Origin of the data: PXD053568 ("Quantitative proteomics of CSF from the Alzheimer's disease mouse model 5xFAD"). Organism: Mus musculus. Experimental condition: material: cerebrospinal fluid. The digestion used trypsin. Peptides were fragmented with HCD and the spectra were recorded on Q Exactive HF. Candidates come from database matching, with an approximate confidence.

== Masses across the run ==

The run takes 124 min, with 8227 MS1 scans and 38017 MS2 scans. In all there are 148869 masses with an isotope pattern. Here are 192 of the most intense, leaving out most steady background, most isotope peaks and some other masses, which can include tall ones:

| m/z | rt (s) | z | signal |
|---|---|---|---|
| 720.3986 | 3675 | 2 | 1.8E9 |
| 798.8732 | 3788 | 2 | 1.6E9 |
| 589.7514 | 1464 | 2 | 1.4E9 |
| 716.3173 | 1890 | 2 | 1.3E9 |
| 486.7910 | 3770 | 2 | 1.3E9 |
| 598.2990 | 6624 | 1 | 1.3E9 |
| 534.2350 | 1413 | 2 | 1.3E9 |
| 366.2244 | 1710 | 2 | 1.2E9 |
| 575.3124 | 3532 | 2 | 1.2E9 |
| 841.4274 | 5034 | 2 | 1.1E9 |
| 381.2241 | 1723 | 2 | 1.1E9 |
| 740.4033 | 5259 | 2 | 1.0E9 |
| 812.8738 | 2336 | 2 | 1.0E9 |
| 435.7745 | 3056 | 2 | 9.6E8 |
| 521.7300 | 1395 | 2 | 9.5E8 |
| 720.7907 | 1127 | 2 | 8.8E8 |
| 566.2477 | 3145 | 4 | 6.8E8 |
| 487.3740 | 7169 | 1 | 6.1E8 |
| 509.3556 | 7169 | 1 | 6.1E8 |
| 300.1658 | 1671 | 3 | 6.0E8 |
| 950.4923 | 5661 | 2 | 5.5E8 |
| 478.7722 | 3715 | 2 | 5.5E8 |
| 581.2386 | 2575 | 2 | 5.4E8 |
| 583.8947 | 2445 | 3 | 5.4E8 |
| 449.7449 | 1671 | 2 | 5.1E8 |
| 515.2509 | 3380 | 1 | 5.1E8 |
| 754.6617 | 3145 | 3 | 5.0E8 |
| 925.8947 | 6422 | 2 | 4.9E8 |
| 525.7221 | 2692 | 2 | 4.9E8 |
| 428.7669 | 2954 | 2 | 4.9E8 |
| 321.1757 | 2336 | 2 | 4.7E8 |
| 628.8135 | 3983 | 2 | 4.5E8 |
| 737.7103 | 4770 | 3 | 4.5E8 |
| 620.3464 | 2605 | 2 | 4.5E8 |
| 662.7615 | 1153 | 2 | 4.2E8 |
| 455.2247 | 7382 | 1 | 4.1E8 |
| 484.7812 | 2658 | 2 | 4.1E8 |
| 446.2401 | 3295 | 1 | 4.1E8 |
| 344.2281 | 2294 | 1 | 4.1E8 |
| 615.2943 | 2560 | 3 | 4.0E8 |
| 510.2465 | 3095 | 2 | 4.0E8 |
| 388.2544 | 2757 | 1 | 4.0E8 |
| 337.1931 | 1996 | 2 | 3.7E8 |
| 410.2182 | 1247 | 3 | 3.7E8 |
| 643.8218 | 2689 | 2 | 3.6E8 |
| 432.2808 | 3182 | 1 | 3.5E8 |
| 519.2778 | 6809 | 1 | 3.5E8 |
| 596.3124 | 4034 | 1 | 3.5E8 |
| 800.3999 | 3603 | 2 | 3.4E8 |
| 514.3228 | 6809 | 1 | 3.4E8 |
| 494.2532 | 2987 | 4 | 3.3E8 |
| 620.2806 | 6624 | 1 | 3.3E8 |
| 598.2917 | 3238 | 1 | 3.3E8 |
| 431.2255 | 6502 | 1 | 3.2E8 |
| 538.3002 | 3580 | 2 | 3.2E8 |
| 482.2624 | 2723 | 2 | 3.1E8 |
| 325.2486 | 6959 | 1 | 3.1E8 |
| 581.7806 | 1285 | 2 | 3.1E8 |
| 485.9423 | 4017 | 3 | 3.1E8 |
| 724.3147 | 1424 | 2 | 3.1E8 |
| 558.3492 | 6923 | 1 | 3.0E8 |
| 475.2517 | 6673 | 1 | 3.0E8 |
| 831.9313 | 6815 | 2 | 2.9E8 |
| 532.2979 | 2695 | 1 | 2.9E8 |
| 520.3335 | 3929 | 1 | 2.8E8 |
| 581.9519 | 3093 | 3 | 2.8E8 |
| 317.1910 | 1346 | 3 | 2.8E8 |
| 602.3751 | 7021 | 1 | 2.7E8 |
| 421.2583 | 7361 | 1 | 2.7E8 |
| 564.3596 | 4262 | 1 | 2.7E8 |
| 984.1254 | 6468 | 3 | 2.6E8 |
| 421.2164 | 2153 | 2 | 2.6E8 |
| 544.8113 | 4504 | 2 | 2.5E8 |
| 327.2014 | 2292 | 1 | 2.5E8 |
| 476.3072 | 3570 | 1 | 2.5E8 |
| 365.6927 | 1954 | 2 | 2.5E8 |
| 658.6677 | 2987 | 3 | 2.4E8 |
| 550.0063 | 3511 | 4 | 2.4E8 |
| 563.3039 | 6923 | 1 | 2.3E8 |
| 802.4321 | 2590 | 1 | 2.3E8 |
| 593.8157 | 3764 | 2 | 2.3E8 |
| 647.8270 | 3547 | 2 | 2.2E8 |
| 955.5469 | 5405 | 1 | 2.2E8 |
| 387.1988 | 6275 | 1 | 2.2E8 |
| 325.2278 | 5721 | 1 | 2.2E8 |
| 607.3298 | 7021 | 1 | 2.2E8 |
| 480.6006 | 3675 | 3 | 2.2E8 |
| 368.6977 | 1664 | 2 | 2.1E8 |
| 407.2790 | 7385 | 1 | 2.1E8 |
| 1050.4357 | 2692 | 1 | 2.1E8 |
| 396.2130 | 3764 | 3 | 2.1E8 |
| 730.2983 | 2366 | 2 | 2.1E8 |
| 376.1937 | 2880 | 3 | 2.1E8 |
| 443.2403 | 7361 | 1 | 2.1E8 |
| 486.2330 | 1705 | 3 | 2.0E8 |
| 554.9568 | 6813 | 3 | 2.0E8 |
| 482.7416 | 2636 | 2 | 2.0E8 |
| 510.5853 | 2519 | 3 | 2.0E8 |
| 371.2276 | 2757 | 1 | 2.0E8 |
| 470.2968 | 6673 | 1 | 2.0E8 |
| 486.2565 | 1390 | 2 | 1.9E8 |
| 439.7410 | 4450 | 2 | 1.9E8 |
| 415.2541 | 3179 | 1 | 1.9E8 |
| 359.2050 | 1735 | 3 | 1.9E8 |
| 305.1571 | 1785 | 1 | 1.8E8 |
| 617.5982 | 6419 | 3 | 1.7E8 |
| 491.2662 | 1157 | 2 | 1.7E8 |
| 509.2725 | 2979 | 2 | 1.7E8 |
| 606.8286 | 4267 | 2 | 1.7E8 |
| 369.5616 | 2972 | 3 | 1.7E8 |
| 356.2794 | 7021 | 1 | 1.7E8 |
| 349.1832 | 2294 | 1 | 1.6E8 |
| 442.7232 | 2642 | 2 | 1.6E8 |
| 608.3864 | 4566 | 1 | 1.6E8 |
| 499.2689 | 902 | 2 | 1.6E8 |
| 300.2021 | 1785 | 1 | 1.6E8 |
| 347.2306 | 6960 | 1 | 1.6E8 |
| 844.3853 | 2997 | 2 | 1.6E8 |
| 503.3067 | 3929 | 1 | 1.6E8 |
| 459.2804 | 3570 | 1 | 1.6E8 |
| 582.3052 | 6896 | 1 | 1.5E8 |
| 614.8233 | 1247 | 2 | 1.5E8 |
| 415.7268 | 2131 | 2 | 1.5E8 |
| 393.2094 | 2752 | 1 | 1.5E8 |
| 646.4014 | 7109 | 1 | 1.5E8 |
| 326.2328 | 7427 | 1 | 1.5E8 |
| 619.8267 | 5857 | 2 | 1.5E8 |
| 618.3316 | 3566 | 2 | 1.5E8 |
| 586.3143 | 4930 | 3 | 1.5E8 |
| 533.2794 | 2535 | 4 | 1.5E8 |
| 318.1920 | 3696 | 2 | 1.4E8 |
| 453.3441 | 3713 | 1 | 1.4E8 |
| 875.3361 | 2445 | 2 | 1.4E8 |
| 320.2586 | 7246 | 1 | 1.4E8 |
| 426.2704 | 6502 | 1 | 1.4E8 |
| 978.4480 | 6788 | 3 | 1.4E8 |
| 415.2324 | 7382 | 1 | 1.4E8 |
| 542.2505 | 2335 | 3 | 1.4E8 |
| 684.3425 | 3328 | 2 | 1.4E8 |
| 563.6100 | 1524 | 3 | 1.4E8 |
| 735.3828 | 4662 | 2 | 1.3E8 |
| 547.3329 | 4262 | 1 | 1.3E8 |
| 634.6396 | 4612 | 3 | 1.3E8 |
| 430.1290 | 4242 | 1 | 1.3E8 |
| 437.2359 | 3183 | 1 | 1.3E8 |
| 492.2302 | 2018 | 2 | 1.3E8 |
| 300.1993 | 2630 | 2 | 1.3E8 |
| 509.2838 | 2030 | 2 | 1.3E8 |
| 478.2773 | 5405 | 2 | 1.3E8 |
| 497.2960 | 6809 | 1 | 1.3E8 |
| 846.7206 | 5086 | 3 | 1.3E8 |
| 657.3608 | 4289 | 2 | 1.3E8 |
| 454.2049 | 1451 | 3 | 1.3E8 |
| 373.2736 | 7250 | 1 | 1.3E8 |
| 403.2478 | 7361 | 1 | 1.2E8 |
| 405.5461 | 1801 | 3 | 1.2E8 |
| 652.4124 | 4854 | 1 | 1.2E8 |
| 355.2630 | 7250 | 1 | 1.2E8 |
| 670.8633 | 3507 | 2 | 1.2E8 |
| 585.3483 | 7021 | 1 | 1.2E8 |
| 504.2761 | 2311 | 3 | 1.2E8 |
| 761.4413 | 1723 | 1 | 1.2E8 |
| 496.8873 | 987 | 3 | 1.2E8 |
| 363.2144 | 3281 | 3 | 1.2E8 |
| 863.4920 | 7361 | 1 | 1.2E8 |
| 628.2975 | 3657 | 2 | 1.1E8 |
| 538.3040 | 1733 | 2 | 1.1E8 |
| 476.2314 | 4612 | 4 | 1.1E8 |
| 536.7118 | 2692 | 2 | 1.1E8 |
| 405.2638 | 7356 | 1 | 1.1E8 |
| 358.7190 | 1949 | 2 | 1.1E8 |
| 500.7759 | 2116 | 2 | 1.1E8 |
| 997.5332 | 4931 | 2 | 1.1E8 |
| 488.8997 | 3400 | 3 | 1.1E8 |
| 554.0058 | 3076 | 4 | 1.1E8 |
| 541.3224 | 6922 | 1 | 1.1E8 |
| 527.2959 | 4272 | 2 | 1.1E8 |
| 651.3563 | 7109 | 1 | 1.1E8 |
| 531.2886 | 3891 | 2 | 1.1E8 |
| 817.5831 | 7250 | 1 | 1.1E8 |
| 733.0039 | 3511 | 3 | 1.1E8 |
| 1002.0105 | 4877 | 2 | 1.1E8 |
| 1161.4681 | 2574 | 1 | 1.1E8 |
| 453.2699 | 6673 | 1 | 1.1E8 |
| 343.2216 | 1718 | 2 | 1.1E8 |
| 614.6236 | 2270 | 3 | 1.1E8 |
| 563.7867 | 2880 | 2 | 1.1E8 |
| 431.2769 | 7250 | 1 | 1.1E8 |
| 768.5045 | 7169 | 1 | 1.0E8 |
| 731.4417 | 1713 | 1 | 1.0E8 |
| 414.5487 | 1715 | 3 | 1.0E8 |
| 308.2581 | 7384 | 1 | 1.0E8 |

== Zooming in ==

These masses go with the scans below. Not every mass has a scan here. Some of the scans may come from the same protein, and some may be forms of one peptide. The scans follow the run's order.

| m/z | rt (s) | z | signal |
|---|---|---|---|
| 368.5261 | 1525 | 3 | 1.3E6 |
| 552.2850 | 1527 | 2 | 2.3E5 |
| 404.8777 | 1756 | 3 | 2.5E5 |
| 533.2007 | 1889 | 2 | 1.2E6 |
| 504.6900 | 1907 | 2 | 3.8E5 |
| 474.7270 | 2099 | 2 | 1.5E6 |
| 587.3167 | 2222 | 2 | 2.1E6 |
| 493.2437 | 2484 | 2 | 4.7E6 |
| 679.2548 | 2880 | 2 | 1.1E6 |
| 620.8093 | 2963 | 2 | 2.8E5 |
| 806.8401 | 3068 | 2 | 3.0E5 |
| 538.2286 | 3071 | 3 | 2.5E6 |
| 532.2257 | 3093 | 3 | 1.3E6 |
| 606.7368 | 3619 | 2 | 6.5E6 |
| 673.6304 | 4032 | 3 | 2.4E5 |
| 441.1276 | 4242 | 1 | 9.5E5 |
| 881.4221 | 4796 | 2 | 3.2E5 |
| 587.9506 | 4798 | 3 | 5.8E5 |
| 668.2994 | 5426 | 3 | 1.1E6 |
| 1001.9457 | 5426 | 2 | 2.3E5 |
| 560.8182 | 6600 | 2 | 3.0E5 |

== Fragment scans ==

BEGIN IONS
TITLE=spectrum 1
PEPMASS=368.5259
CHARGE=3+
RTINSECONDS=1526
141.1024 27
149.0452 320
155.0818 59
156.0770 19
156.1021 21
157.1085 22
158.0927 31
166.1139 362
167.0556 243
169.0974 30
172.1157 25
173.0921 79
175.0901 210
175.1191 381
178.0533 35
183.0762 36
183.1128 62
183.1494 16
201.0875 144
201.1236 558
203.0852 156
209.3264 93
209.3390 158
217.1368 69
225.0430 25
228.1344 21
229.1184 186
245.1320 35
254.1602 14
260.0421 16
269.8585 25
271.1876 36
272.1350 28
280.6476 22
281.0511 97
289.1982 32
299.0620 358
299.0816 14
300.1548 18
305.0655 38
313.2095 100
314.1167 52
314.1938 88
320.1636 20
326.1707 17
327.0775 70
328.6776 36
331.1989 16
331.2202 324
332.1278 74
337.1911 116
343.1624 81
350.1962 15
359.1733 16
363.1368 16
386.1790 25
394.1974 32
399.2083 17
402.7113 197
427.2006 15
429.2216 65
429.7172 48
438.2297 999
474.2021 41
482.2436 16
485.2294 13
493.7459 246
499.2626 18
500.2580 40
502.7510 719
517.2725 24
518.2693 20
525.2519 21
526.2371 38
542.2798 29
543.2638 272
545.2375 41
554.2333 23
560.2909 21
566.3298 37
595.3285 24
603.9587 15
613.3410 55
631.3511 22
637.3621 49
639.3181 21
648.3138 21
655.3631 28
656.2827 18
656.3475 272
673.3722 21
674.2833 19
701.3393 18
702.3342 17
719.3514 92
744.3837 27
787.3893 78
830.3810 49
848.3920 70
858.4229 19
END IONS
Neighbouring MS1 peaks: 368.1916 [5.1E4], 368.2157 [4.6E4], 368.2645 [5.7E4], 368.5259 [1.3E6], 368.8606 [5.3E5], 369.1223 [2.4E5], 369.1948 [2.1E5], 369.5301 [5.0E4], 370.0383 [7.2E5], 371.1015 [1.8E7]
Rank 1: VEAMLNDRR
Confidence: confident
Source protein: Amyloid-beta precursor protein (App, P12023) (or a close relative)
Assigned peaks: 157.1085 y1-18, 158.0927 y1-17, 166.1139 y2^2, 173.0921 int(EA-28), 175.0901 int(AM-28), 175.1191 y1, 183.0762 int(EA-18), 201.0875 int(EA), 201.1236 a2, 203.0852 int(AM), 217.1368 int(ML-28), 228.1344 int(LN), 229.1184 b2, 245.1320 int(ML), 272.1350 y4-17^2, 280.6476 y4^2, 300.1548 b3, 313.2095 y2-18, 314.1167 int(EAM-18), 314.1938 y2-17, 328.6776 y5-17^2, 331.2202 y2, 332.1278 int(EAM), 337.1911 y5^2, 343.1624 int(LND), 359.1733 int(MLN), 386.1790 int(NDR), 394.1974 y6-17^2, 402.7113 y6^2, 429.2216 y3-17, 429.7172 y7-17^2, 438.2297 y7^2, 474.2021 int(MLND), 493.7459 y8-18^2, 499.2626 int(LNDR), 502.7510 y8^2, 542.2798 y4-18, 543.2638 y4-17, 560.2909 y4, 655.3631 y5-18, 656.3475 y5-17, 673.3722 y5, 787.3893 y6-17, 858.4229 y7-17

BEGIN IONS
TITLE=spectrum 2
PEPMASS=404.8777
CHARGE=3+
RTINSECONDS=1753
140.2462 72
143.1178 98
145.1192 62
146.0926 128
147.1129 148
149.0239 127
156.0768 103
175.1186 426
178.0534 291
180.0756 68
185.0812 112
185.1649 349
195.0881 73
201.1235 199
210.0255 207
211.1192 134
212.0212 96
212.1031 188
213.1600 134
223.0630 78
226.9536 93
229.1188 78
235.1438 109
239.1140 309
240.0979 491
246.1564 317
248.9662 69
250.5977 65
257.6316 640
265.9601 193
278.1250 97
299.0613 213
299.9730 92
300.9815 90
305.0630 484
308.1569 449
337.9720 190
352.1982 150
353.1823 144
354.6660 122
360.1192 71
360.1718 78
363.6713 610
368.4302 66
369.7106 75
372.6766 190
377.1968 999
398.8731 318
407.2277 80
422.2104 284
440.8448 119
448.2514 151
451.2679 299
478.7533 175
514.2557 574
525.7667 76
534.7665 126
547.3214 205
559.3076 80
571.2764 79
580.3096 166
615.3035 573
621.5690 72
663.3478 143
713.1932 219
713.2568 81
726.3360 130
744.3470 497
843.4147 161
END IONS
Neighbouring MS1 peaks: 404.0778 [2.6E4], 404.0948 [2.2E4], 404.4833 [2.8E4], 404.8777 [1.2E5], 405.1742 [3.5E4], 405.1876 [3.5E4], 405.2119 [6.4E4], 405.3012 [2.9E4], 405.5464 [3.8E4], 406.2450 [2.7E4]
Rank 1: QQLVETHMAR
Confidence: confident
Source protein: Amyloid-beta precursor protein (App, P12023)
Assigned peaks: 175.1186 y1, 185.1649 int(LV-28), 201.1235 int(VE-28), 213.1600 int(LV), 229.1188 int(VE), 239.1140 b2-18, 240.0979 b2-17, 246.1564 y2, 257.6316 y4^2, 308.1569 y5^2, 352.1982 b3-18, 353.1823 b3-17, 360.1718 y3-17, 363.6713 y6-18^2, 372.6766 y6^2, 377.1968 y3, 398.8731 precursor-18^3, 422.2104 y7^2, 451.2679 b4-18, 478.7533 y8^2, 514.2557 y4, 580.3096 b5-18, 615.3035 y5, 726.3360 y6-18, 744.3470 y6, 843.4147 y7

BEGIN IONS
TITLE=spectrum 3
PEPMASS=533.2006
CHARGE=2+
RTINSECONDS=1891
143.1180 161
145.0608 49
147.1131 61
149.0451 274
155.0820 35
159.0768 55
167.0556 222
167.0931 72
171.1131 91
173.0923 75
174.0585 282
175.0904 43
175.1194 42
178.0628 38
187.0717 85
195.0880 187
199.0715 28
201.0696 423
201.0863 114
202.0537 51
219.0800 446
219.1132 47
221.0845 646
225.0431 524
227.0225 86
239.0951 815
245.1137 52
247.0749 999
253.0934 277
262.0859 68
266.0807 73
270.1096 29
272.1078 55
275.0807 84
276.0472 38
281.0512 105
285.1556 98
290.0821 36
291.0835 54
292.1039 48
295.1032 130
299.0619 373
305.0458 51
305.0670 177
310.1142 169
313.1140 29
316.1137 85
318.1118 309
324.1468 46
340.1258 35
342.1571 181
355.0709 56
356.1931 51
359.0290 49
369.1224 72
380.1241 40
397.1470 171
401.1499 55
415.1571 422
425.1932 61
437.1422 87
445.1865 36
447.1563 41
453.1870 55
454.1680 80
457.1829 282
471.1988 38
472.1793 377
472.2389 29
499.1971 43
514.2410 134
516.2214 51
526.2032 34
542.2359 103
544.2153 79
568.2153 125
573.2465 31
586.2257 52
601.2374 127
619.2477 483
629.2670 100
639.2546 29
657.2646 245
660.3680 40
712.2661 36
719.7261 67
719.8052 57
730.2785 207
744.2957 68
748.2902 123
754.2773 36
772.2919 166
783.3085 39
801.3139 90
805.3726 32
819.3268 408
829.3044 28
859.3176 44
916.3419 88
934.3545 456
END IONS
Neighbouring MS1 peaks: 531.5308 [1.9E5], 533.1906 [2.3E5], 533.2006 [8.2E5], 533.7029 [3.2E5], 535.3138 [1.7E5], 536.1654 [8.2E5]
Rank 1: MDAEFGHDSG
Confidence: confident
Source protein: Amyloid-beta precursor protein (App, P12023)
Assigned peaks: 145.0608 y2-18, 219.0800 a2, 247.0749 b2, 310.1142 int(GHD), 316.1137 int(DAE), 318.1118 b3, 340.1258 int(HDS), 342.1571 int(FGH), 397.1470 y4-18, 415.1571 y4, 447.1563 b4, 454.1680 y5-18, 457.1829 int(FGHD), 471.1988 int(EFGH), 472.1793 y5, 601.2374 y6-18, 619.2477 y6, 730.2785 y7-18, 748.2902 y7, 801.3139 y8-18, 819.3268 y8, 916.3419 y9-18, 934.3545 y9

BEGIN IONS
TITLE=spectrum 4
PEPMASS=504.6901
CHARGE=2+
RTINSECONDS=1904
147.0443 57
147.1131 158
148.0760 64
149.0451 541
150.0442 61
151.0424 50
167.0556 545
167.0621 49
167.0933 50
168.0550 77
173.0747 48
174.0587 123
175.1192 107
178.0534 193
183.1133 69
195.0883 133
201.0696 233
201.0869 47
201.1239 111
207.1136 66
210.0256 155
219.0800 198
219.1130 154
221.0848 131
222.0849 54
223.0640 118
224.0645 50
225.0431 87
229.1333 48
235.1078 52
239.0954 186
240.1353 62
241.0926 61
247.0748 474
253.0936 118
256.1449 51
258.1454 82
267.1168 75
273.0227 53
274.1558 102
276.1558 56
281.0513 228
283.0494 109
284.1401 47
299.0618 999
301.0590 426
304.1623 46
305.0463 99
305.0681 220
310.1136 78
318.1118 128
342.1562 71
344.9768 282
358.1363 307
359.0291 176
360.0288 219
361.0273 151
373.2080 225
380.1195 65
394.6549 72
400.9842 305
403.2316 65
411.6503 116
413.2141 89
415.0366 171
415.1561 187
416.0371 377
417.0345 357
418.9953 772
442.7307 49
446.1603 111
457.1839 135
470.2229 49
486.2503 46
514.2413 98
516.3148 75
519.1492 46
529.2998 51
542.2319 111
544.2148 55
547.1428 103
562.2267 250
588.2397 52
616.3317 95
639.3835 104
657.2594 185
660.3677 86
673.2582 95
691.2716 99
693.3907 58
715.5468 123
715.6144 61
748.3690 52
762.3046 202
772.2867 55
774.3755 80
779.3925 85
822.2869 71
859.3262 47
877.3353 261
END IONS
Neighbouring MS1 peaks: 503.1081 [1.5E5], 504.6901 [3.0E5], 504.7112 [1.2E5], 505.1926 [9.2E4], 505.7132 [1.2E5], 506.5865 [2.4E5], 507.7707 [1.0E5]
Compared with scan 3, the neutral mass is about 57.02 Da lighter. Recurring here: that scan's b2 and b3. Moved by the same mass: scan 3's y4 to 358.1363 (y3 here), y5 to 415.1561 (y4 here), y6 to 562.2267 (y5 here), y7 to 691.2716 (y6 here), y8 to 762.3046 (y7 here).
Rank 1: MDAEFGHDS
Confidence: confident
Source protein: Amyloid-beta precursor protein (App, P12023)
Assigned peaks: 219.0800 a2, 247.0748 b2, 318.1118 b3, 358.1363 y3, 394.6549 b7^2, 415.1561 y4, 544.2148 y5-18, 562.2267 y5, 673.2582 y6-18, 691.2716 y6, 762.3046 y7, 859.3262 y8-18, 877.3353 y8

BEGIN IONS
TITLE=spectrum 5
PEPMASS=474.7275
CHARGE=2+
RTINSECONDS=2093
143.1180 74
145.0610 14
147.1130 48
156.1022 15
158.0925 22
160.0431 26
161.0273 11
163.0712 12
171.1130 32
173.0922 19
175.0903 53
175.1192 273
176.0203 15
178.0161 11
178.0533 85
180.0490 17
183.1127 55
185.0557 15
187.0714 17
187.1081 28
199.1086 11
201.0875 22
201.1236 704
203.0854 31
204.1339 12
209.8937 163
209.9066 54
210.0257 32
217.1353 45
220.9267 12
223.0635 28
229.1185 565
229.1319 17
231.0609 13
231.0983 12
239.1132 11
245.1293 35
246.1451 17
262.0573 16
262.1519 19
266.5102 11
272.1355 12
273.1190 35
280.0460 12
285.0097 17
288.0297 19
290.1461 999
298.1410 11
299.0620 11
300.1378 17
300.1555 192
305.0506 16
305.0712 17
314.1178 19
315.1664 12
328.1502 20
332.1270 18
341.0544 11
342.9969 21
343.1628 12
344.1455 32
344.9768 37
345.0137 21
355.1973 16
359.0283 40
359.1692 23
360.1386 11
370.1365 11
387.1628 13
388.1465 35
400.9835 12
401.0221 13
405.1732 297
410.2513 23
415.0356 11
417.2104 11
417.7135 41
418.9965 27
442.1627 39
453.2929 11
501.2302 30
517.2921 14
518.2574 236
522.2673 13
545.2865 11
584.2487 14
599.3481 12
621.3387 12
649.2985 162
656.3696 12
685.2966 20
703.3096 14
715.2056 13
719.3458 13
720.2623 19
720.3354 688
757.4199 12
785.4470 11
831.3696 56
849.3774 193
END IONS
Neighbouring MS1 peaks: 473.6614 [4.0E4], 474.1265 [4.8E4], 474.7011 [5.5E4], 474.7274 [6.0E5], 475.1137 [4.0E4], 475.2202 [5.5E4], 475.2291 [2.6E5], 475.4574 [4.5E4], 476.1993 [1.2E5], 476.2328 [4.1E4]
Relative to scan 1, this peptide measures about 155.12 Da lighter. Shared peaks include that scan's b2, b3 and y1. Moved by the same mass: that scan's y4 to 405.1732 (y3 here), y5 to 518.2574 (y4 here).
Rank 1: VEAMLN[Deamidated]DR
Confidence: confident
Source protein: Amyloid-beta precursor protein (App, P12023) (or a close relative)
Assigned peaks: 158.0925 y1-17, 173.0922 int(EA-28), 175.0903 int(AM-28), 175.1192 y1, 201.0875 int(EA), 201.1236 a2, 203.0854 int(AM), 229.1185 b2, 231.0609 int(N[Deamidated]D), 272.1355 y2-18, 273.1190 y2-17, 290.1461 y2, 300.1555 b3, 314.1178 int(EAM-18), 332.1270 int(EAM), 344.1455 int(LN[Deamidated]D), 387.1628 y3-18, 388.1465 y3-17, 405.1732 y3, 501.2302 y4-17, 518.2574 y4, 649.2985 y5, 703.3096 y6-17, 720.3354 y6, 831.3696 y7-18, 849.3774 y7

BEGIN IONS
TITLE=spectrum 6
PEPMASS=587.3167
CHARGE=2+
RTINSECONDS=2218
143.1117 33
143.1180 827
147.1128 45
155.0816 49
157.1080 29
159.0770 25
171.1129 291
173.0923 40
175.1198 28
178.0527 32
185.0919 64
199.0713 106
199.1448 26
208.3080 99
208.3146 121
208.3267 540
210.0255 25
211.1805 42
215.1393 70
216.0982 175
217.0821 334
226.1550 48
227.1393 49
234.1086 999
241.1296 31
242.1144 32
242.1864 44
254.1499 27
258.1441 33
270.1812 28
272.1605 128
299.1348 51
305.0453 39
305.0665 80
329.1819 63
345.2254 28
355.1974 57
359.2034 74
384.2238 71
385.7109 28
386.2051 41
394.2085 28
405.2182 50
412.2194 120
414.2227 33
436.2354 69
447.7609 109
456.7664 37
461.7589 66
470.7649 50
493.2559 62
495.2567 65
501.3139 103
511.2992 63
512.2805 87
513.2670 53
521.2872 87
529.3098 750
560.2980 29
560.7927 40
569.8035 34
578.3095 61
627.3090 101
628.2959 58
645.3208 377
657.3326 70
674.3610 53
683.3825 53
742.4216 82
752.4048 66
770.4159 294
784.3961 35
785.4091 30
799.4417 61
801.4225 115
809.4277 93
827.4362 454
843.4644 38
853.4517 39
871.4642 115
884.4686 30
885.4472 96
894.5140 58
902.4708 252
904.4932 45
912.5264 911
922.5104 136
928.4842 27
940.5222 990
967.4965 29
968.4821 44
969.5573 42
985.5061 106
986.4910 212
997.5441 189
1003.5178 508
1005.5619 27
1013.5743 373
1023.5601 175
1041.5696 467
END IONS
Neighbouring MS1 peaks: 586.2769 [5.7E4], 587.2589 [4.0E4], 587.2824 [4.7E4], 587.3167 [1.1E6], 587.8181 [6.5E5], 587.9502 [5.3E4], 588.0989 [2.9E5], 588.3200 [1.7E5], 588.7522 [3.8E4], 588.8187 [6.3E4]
Rank 1: GLTTRPGSGLTN
Confidence: confident
Source protein: Amyloid-beta precursor protein (App, P12023)
Assigned peaks: 143.1180 a2, 155.0816 int(PG), 171.1129 b2, 215.1393 int(LT), 216.0982 y2-18, 217.0821 y2-17, 234.1086 y2, 242.1144 int(PGS), 254.1499 b3-18, 258.1441 int(SGL), 272.1605 b3, 299.1348 int(PGSG), 329.1819 y3-18, 355.1974 b4-18, 359.2034 int(TTR), 385.7109 b8^2, 386.2051 y4-18, 405.2182 b9-18^2, 412.2194 int(PGSGL), 414.2227 b9^2, 461.7589 b10-18^2, 470.7649 b10^2, 493.2559 y10-18^2, 501.3139 a5, 511.2992 b5-18, 512.2805 b5-17, 513.2670 int(PGSGLT), 521.2872 b11^2, 529.3098 b5, 578.3095 precursor-18^2, 627.3090 y7-18, 628.2959 y7-17, 645.3208 y7, 683.3825 b7, 742.4216 a8, 752.4048 b8-18, 770.4159 b8, 784.3961 y8-17, 799.4417 a9, 801.4225 y8, 809.4277 b9-18, 827.4362 b9, 885.4472 y9-17, 902.4708 y9, 912.5264 a10, 922.5104 b10-18, 940.5222 b10, 985.5061 y10-18, 986.4910 y10-17, 1003.5178 y10, 1013.5743 a11, 1023.5601 b11-18, 1041.5696 b11

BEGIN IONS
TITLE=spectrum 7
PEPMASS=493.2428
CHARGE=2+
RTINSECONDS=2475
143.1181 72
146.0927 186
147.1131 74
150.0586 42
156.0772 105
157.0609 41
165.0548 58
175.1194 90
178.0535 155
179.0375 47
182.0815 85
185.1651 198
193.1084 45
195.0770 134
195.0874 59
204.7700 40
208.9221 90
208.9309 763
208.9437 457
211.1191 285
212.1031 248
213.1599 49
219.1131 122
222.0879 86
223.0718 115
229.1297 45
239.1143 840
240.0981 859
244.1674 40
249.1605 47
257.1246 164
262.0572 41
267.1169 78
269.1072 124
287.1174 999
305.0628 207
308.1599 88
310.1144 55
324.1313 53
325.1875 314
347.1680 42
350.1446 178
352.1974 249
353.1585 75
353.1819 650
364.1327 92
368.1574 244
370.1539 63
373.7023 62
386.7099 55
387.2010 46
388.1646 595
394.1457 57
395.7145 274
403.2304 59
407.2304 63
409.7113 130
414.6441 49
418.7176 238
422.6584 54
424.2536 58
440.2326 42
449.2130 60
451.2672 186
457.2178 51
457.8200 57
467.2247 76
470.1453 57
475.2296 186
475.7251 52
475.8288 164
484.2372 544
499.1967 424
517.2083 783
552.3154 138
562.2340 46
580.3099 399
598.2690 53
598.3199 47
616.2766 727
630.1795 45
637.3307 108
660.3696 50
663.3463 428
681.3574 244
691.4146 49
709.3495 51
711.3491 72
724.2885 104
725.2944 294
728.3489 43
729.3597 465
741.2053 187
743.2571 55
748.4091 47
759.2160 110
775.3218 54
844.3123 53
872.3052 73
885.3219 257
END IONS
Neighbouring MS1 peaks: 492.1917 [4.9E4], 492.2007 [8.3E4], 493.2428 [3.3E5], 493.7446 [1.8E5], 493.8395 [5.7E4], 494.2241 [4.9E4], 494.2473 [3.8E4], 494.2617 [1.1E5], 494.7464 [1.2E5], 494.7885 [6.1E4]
Relative to scan 2, this peptide measures about 227.14 Da lighter. Shifted by that mass: scan 2's y3 to 150.0586 (y1 here), y4 to 287.1174 (y2 here), y5 to 388.1646 (y3 here), y6 to 517.2083 (y4 here), y7 to 616.2766 (y5 here).
Rank 1: QQLVETHM
Confidence: confident
Source protein: Amyloid-beta precursor protein (App, P12023)
Assigned peaks: 150.0586 y1, 185.1651 int(LV-28), 213.1599 int(LV), 229.1297 a2, 239.1143 b2-18, 240.0981 b2-17, 257.1246 b2, 269.1072 y2-18, 287.1174 y2, 350.1446 int(ETH-18), 352.1974 b3-18, 353.1819 b3-17, 368.1574 int(ETH), 370.1539 y3-18, 388.1646 y3, 409.7113 b7-18^2, 418.7176 b7^2, 451.2672 b4-18, 467.2247 int(VETH), 484.2372 precursor-18^2, 499.1967 y4-18, 517.2083 y4, 580.3099 b5-18, 598.2690 y5-18, 598.3199 b5, 616.2766 y5, 681.3574 b6-18, 711.3491 y6-18, 729.3597 y6

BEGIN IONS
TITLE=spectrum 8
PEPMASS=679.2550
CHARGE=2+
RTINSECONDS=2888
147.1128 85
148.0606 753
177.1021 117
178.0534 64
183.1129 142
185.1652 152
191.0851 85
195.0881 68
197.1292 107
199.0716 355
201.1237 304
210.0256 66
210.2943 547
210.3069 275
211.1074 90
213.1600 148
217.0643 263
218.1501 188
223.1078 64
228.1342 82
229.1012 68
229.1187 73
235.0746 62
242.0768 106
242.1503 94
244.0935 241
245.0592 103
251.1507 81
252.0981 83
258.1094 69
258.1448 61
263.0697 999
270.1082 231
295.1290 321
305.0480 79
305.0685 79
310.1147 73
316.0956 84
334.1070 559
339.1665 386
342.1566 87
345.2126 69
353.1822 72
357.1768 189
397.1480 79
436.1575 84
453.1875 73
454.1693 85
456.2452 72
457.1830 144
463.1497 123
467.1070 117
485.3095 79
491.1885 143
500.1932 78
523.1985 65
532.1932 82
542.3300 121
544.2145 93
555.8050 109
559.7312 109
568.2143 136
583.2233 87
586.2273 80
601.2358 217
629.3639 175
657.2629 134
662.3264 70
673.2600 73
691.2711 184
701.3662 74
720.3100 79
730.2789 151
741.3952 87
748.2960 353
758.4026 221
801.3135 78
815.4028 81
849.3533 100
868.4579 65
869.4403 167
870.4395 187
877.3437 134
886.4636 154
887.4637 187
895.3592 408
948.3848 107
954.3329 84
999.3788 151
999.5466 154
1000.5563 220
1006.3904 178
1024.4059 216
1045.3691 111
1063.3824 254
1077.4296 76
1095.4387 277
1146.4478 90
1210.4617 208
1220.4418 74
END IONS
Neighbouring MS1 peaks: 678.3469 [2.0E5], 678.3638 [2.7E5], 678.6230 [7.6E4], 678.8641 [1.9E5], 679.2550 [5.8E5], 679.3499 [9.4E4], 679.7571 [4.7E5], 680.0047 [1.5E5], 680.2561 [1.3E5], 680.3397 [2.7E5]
Rank 1: M[Oxidation]DAEFGHDSGFE
Confidence: confident
Source protein: Amyloid-beta precursor protein (App, P12023)
Assigned peaks: 148.0606 y1, 199.0716 b2-64, 235.0746 a2, 245.0592 b2-18, 263.0697 b2, 270.1082 b3-64, 295.1290 y2, 310.1147 int(GHD), 316.0956 b3-18, 334.1070 b3, 342.1566 int(FGH), 397.1480 int(GHDS), 457.1830 int(FGHD), 463.1497 b4, 532.1932 b10^2, 673.2600 y6-18, 691.2711 y6, 730.2789 y7-18, 748.2960 y7, 877.3437 y8-18, 895.3592 y8, 999.3788 b10-64, 1006.3904 y9-18, 1024.4059 y9, 1045.3691 b10-18, 1063.3824 b10, 1077.4296 y10-18, 1095.4387 y10, 1146.4478 b11-64

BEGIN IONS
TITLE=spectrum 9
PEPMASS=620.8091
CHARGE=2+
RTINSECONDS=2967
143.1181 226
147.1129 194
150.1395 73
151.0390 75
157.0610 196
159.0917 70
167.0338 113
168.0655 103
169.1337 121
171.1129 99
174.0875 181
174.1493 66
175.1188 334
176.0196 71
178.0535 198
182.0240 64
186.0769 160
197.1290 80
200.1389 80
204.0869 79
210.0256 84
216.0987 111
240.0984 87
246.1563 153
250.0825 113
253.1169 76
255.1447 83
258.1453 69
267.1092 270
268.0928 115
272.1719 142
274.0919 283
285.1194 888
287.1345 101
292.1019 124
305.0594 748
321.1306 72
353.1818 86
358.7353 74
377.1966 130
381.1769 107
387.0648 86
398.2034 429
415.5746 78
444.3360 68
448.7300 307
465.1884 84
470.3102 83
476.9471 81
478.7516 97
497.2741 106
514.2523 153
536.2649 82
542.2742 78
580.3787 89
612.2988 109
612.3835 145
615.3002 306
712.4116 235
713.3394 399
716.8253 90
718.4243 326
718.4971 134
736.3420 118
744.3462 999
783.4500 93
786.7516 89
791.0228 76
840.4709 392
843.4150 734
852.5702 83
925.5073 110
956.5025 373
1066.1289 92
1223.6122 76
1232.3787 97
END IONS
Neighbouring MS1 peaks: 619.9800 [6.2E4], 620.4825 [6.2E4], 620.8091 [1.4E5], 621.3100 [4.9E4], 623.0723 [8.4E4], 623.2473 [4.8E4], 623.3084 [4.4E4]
Relative to scan 2, this peptide measures about 27.99 Da heavier. The peaks in common include scan 2's y1, y2, y3, y4, y5, y6, y7 and y8^2.
Rank 1: [Formyl]-QQLVETHMAR
Confidence: probable
Source protein: Amyloid-beta precursor protein (App, P12023)
Assigned peaks: 157.0610 b1, 175.1188 y1, 246.1563 y2, 267.1092 b2-18, 268.0928 b2-17, 285.1194 b2, 377.1966 y3, 381.1769 b3-17, 398.2034 b3, 478.7516 y8^2, 497.2741 b4, 514.2523 y4, 612.2988 precursor-17^2, 615.3002 y5, 744.3462 y6, 843.4150 y7, 956.5025 y8

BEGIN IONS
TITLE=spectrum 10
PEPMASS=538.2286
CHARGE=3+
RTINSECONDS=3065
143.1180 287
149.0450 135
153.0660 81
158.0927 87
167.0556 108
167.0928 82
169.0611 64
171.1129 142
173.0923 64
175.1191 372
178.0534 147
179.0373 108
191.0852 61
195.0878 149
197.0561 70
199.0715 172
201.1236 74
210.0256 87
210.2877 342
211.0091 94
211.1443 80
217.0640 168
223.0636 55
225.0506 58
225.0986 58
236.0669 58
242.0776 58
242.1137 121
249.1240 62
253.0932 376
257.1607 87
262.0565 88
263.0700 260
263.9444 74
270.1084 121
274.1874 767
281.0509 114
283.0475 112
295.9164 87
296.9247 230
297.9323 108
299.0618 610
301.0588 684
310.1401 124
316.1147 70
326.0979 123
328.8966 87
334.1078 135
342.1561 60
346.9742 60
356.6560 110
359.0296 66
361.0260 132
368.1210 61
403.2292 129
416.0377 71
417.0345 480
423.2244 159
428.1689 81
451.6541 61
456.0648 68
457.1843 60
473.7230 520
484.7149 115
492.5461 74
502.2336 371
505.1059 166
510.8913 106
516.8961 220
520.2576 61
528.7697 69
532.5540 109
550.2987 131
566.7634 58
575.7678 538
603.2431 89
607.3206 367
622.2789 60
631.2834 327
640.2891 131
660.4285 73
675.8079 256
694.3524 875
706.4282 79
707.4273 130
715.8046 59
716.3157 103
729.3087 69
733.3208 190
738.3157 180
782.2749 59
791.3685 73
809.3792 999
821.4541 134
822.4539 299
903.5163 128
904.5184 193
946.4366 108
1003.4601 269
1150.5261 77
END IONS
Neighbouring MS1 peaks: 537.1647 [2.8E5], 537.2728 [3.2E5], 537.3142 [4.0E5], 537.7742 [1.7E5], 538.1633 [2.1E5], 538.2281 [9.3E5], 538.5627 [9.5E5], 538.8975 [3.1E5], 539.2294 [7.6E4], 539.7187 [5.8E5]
Against scan 8, the neutral mass is about 255.17 Da heavier. Recurring here: scan 8's b2 and b3. Shifted by that mass: that scan's y1 to 403.2292 (y3 here), y2 to 550.2987 (y4 here), y6 to 946.4366 (y8 here), y7 to 1003.4601 (y9 here), y8 to 1150.5261 (y10 here).
Rank 1: M[Oxidation]DAEFGHDSGFEVR
Confidence: confident
Source protein: Amyloid-beta precursor protein (App, P12023)
Assigned peaks: 158.0927 y1-17, 167.0928 int(GH-28), 175.1191 y1, 195.0878 int(GH), 199.0715 b2-64, 225.0986 int(HD-28), 253.0932 int(HD), 257.1607 y2-17, 263.0700 b2, 270.1084 b3-64, 274.1874 y2, 316.1147 int(DAE), 334.1078 b3, 342.1561 int(FGH), 403.2292 y3, 457.1843 int(FGHD), 473.7230 y8^2, 502.2336 y9^2, 516.8961 precursor-64^3, 532.5540 precursor-17^3, 550.2987 y4, 566.7634 y10-18^2, 575.7678 y10^2, 603.2431 b6-64, 607.3206 y5, 631.2834 y11-18^2, 640.2891 y11^2, 675.8079 y12^2, 694.3524 y6, 733.3208 y13^2, 791.3685 y7-18, 809.3792 y7, 946.4366 y8, 1003.4601 y9, 1150.5261 y10

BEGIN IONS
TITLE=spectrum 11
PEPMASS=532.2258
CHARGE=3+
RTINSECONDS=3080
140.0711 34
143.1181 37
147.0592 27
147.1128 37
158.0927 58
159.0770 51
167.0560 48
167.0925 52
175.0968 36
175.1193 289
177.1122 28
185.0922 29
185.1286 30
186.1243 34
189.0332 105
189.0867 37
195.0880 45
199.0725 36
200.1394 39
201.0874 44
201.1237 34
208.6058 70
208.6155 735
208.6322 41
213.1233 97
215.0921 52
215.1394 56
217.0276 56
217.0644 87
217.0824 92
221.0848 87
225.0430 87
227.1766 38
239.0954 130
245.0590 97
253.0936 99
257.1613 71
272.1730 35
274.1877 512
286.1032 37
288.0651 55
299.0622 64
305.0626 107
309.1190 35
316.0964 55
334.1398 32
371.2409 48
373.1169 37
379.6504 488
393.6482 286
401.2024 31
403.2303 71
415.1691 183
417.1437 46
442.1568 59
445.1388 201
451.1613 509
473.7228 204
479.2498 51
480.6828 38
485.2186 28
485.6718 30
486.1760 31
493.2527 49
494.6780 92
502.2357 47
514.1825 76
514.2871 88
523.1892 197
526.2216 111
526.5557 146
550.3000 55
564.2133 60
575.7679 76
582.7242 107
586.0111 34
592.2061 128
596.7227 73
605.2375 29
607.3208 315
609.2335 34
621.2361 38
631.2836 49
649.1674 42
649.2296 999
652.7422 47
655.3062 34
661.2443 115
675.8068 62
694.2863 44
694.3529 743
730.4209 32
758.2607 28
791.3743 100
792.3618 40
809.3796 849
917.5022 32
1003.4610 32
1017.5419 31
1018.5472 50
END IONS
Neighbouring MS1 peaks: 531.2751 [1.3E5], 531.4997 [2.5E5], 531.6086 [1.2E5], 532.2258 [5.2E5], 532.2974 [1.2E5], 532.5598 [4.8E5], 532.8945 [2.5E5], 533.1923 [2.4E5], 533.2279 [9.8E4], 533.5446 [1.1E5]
Relative to scan 10, this peptide measures about 18.01 Da lighter. Recurring here: scan 10's y5, y6, y7, y8^2, y9, y9^2, y10^2 and y12^2. Moved by the same mass: scan 10's b2 to 245.0590, b3 to 316.0964.
Rank 1: M[Oxidation]D[Dehydrated]AEFGHDSGFEVR
Confidence: probable
Source protein: Amyloid-beta precursor protein (App, P12023)
Assigned peaks: 158.0927 y1-17, 167.0925 int(GH-28), 175.1193 y1, 195.0880 int(GH), 201.0874 int(AE), 217.0644 a2, 245.0590 b2, 253.0936 int(HD), 257.1613 y2-17, 274.1877 y2, 316.0964 b3, 334.1398 int(EFG), 393.6482 b7^2, 403.2303 y3, 417.1437 a4, 442.1568 b8-18^2, 445.1388 b4, 451.1613 b8^2, 473.7228 y8^2, 485.6718 b9-18^2, 486.1760 b9-18^2 iso1, 494.6780 b9^2, 502.2357 y9^2, 514.1825 b10-18^2, 523.1892 b10^2, 526.2216 precursor-18^3, 526.5557 precursor-18^3 iso1, 550.3000 y4, 564.2133 a5, 575.7679 y10^2, 592.2061 b5, 596.7227 b11^2, 607.3208 y5, 621.2361 a6, 631.2836 y11-18^2, 649.2296 b6, 661.2443 b12^2, 675.8068 y12^2, 694.3529 y6, 791.3743 y7-18, 809.3796 y7, 1003.4610 y9

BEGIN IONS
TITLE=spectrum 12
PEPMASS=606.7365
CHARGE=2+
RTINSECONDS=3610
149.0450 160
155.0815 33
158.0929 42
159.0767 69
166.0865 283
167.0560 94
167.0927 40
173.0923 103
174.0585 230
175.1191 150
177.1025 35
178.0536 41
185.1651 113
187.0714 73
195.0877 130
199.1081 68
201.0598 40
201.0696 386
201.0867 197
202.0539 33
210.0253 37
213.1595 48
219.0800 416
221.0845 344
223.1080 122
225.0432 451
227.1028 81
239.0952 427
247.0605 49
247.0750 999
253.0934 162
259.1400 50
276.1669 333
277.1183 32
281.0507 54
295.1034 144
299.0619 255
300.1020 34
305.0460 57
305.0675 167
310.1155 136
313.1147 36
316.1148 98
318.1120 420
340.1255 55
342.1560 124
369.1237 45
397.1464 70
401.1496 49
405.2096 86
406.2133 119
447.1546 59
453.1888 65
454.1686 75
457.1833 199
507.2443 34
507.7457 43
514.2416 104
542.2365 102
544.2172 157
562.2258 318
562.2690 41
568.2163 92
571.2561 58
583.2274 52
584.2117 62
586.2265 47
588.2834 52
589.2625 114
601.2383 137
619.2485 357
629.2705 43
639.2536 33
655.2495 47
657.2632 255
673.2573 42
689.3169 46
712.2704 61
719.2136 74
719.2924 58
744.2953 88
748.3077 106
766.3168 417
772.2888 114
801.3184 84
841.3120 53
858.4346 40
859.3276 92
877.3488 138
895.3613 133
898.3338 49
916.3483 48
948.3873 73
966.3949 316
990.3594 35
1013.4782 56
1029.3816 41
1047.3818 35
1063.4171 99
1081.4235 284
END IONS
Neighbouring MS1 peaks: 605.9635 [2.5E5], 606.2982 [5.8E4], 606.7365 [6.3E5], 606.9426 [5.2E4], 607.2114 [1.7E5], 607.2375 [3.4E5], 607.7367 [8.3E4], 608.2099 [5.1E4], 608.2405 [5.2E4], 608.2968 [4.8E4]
Against scan 3, this peptide measures about 147.07 Da heavier. Recurring here: that scan's b2, b3 and b4. Moved by the same mass: scan 3's y4 to 562.2258 (y5 here), y5 to 619.2485 (y6 here), y6 to 766.3168 (y7 here), y7 to 895.3613 (y8 here), y8 to 966.3949 (y9 here).
Rank 1: MDAEFGHDSGF
Confidence: confident
Source protein: Amyloid-beta precursor protein (App, P12023)
Assigned peaks: 166.0865 y1, 219.0800 a2, 223.1080 y2, 247.0750 b2, 300.1020 b3-18, 310.1155 int(GHD), 316.1148 int(DAE), 318.1120 b3, 340.1255 int(HDS), 342.1560 int(FGH), 397.1464 int(GHDS), 447.1546 b4, 457.1833 int(FGHD), 544.2172 y5-18, 562.2258 y5, 601.2383 y6-18, 619.2485 y6, 748.3077 y7-18, 766.3168 y7, 877.3488 y8-18, 895.3613 y8, 948.3873 y9-18, 966.3949 y9, 990.3594 b9, 1029.3816 b10-18, 1047.3818 b10, 1063.4171 y10-18, 1081.4235 y10

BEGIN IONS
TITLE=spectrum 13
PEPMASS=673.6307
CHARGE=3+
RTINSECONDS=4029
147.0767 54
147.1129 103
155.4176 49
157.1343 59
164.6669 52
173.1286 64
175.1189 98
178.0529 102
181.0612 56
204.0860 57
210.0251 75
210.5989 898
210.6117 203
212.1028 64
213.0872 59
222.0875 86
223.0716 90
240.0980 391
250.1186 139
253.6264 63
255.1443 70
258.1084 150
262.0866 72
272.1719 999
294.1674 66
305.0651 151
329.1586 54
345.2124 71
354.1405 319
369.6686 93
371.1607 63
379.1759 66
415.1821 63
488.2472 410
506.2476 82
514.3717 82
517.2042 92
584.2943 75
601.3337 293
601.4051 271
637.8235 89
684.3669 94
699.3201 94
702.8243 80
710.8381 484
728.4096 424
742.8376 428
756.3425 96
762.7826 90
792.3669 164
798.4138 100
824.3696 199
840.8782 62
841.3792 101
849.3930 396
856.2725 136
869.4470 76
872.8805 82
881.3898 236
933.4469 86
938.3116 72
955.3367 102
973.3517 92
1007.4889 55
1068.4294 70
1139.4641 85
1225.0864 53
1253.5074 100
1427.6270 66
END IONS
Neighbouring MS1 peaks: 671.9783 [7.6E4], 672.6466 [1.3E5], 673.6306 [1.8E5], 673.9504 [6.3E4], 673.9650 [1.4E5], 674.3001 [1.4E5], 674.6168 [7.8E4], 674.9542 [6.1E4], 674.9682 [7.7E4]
Rank 1: EQNYSDDVLANM[Oxidation]ISEPR with a sodium ion in place of a proton (+21.982 Da) (unlocalised)
Confidence: probable
Source protein: Amyloid-beta precursor protein (App, P12023)
Assigned peaks: 175.1189 y1, 240.0980 b2-18, 255.1443 y2-17, 258.1084 b2, 262.0866 int(NM[Oxidation]), 272.1719 y2, 354.1405 b3-18, 488.2472 y4, 517.2042 b4-18, 601.3337 y5, 684.3669 y6-64, 699.3201 y12^2, 710.8381 y13-64^2, 742.8376 y13^2, 792.3669 y14-64^2, 798.4138 y7-64, 824.3696 y14^2, 849.3930 y15-64^2, 856.2725 b7-18, 869.4470 y8-64, 872.8805 y15-17^2, 881.3898 y15^2, 933.4469 y8, 955.3367 b8-18, 973.3517 b8, 1068.4294 b9-18, 1139.4641 b10-18, 1253.5074 b11-18

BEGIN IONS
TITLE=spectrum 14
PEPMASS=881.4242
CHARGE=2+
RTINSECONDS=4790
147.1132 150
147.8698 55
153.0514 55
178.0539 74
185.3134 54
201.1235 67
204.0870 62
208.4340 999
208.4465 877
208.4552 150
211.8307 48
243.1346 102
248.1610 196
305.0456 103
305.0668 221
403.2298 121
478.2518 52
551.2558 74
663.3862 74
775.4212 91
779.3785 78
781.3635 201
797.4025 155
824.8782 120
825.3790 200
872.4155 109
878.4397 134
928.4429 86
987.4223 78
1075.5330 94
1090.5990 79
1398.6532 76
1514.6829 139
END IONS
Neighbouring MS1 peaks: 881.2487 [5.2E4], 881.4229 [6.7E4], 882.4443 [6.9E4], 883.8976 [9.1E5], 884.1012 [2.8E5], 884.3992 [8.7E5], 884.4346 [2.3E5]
Rank 1: ISYGNDALMPSLTETK with a sodium ion in place of a proton (+21.982 Da) (unlocalised)
Confidence: probable
Source protein: Amyloid-beta precursor protein (App, P12023)
Assigned peaks: 147.1132 y1, 201.1235 b2, 248.1610 y2, 478.2518 y4, 775.4212 y7, 781.3635 y14^2, 824.8782 y15^2, 825.3790 y15^2 iso1, 872.4155 precursor-18^2, 987.4223 b9, 1398.6532 y13, 1514.6829 b14

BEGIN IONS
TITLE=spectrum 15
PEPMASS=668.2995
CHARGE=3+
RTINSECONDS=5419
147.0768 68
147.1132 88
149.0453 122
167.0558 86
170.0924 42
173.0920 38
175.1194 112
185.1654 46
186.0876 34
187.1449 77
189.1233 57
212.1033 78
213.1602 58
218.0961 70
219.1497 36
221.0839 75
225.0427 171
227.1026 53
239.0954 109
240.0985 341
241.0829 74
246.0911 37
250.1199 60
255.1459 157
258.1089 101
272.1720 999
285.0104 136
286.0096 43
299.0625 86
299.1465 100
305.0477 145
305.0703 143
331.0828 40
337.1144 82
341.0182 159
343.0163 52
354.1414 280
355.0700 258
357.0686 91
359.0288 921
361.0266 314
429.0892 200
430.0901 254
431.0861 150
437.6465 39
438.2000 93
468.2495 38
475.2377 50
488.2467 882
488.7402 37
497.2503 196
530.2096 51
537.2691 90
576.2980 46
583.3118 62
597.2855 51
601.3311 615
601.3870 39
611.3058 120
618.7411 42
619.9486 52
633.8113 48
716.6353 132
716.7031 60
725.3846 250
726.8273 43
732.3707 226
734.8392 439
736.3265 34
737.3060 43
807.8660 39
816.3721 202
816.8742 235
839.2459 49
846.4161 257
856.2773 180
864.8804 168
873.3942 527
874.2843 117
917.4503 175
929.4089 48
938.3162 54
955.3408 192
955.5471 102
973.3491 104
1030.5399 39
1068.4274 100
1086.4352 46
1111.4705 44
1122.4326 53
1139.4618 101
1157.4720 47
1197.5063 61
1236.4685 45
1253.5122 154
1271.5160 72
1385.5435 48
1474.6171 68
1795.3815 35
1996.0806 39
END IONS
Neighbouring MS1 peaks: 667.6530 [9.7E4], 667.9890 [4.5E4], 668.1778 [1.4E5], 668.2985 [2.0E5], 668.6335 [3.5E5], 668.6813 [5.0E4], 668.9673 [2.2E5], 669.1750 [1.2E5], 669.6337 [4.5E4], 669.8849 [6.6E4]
Against scan 13, this peptide measures about 15.99 Da lighter. The peaks in common include scan 13's b2, b8, y1, y2, y4 and y5. Moved by the same mass, divided by the ion's charge: scan 13's y8 to 917.4503, y13^2 to 734.8392, y14^2 to 816.3721, y15^2 to 873.3942.
Rank 1: EQNYSDDVLANMISEPR + a sodium ion in place of a proton (+21.982 Da) (site open)
Confidence: probable
Source protein: Amyloid-beta precursor protein (App, P12023)
Assigned peaks: 175.1194 y1, 185.1654 int(VL-28), 186.0876 int(AN), 213.1602 int(VL), 218.0961 int(NM-28), 227.1026 int(EP), 240.0985 b2-18, 241.0829 b2-17, 246.0911 int(NM), 255.1459 y2-17, 258.1089 b2, 272.1720 y2, 354.1414 b3-18, 488.2467 y4, 601.3311 y5, 633.8113 y11^2, 732.3707 y6, 734.8392 y13^2, 807.8660 y14-17^2, 816.3721 y14^2, 816.8742 y14^2 iso1, 846.4161 y7, 856.2773 b7-18, 864.8804 y15-17^2, 873.3942 y15^2, 874.2843 b7, 917.4503 y8, 955.3408 b8-18, 973.3491 b8, 1030.5399 y9, 1068.4274 b9-18, 1086.4352 b9, 1139.4618 b10-18, 1157.4720 b10, 1253.5122 b11-18, 1271.5160 b11

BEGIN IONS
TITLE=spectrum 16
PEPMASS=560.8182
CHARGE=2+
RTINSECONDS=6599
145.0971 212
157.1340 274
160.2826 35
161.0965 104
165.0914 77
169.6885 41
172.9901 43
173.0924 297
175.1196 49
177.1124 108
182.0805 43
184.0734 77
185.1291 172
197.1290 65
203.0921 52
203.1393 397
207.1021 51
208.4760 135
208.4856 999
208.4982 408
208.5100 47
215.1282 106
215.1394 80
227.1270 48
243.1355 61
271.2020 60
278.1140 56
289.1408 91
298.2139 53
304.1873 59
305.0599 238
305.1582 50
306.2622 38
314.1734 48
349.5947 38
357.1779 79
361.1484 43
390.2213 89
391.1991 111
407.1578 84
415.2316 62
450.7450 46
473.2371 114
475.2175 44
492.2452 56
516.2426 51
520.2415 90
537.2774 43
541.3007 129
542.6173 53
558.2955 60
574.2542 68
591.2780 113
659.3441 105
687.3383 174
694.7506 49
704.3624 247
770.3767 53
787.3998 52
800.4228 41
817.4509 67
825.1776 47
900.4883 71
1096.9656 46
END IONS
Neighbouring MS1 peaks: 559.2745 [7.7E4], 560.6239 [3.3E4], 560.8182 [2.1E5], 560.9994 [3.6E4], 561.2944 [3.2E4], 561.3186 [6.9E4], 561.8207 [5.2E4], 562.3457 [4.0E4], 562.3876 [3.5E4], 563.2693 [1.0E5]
Rank 1: LALENYITAL
Confidence: confident
Source protein: Amyloid-beta precursor protein (App, P12023)
Assigned peaks: 157.1340 a2, 185.1291 b2, 203.1393 y2, 298.2139 b3, 304.1873 y3, 314.1734 int(ALE), 357.1779 int(LEN), 391.1991 int(NYI), 407.1578 int(ENY), 492.2452 int(NYIT), 520.2415 int(LENY), 541.3007 b5, 687.3383 b6-17, 704.3624 b6, 800.4228 b7-17, 817.4509 b7, 900.4883 b8-18

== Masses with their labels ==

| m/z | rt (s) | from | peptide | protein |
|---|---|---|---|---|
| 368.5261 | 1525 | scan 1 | VEAMLNDRR | App (or a close relative) |
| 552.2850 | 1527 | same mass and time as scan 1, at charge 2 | VEAMLNDRR | App (or a close relative) |
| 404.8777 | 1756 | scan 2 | QQLVETHMAR | App |
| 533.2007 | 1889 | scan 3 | MDAEFGHDSG | App |
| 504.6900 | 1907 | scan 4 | MDAEFGHDS | App |
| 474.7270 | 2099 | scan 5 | VEAMLN[Deamidated]DR | App (or a close relative) |
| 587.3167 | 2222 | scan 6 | GLTTRPGSGLTN | App |
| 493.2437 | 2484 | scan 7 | QQLVETHM | App |
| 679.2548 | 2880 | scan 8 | M[Oxidation]DAEFGHDSGFE | App |
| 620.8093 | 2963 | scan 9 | [Formyl]-QQLVETHMAR | App |
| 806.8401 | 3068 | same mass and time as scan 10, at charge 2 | M[Oxidation]DAEFGHDSGFEVR | App |
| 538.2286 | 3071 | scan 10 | M[Oxidation]DAEFGHDSGFEVR | App |
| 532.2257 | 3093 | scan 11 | M[Oxidation]D[Dehydrated]AEFGHDSGFEVR | App |
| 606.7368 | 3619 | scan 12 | MDAEFGHDSGF | App |
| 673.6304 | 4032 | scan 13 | EQNYSDDVLANM[Oxidation]ISEPR, carrying a sodium ion in place of a proton (+21.982 Da) at an undetermined site | App |
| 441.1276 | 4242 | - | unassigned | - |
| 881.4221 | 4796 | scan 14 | ISYGNDALMPSLTETK + a sodium ion in place of a proton (+21.982 Da) (site open) | App |
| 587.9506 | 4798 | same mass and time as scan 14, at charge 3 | ISYGNDALMPSLTETK, carrying a sodium ion in place of a proton (+21.982 Da) at an undetermined site | App |
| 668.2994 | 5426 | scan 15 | EQNYSDDVLANMISEPR and a sodium ion in place of a proton (+21.982 Da), position not fixed by the fragments | App |
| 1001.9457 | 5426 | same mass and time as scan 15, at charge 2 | EQNYSDDVLANMISEPR and a sodium ion in place of a proton (+21.982 Da), position not fixed by the fragments | App |
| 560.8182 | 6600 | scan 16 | LALENYITAL | App |

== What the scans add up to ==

- Scans 1, 2, 3, 4, 5, 6, 7, 8, 9, 10, 11, 12, 13, 14, 15 and 16: 13 peptides of Amyloid-beta precursor protein (App, P12023). These scans cover residues 451-469, 471-480, 569-601, 649-660 and 671-684 of its 770 residues. 2 of the peptides could also come from a close relative.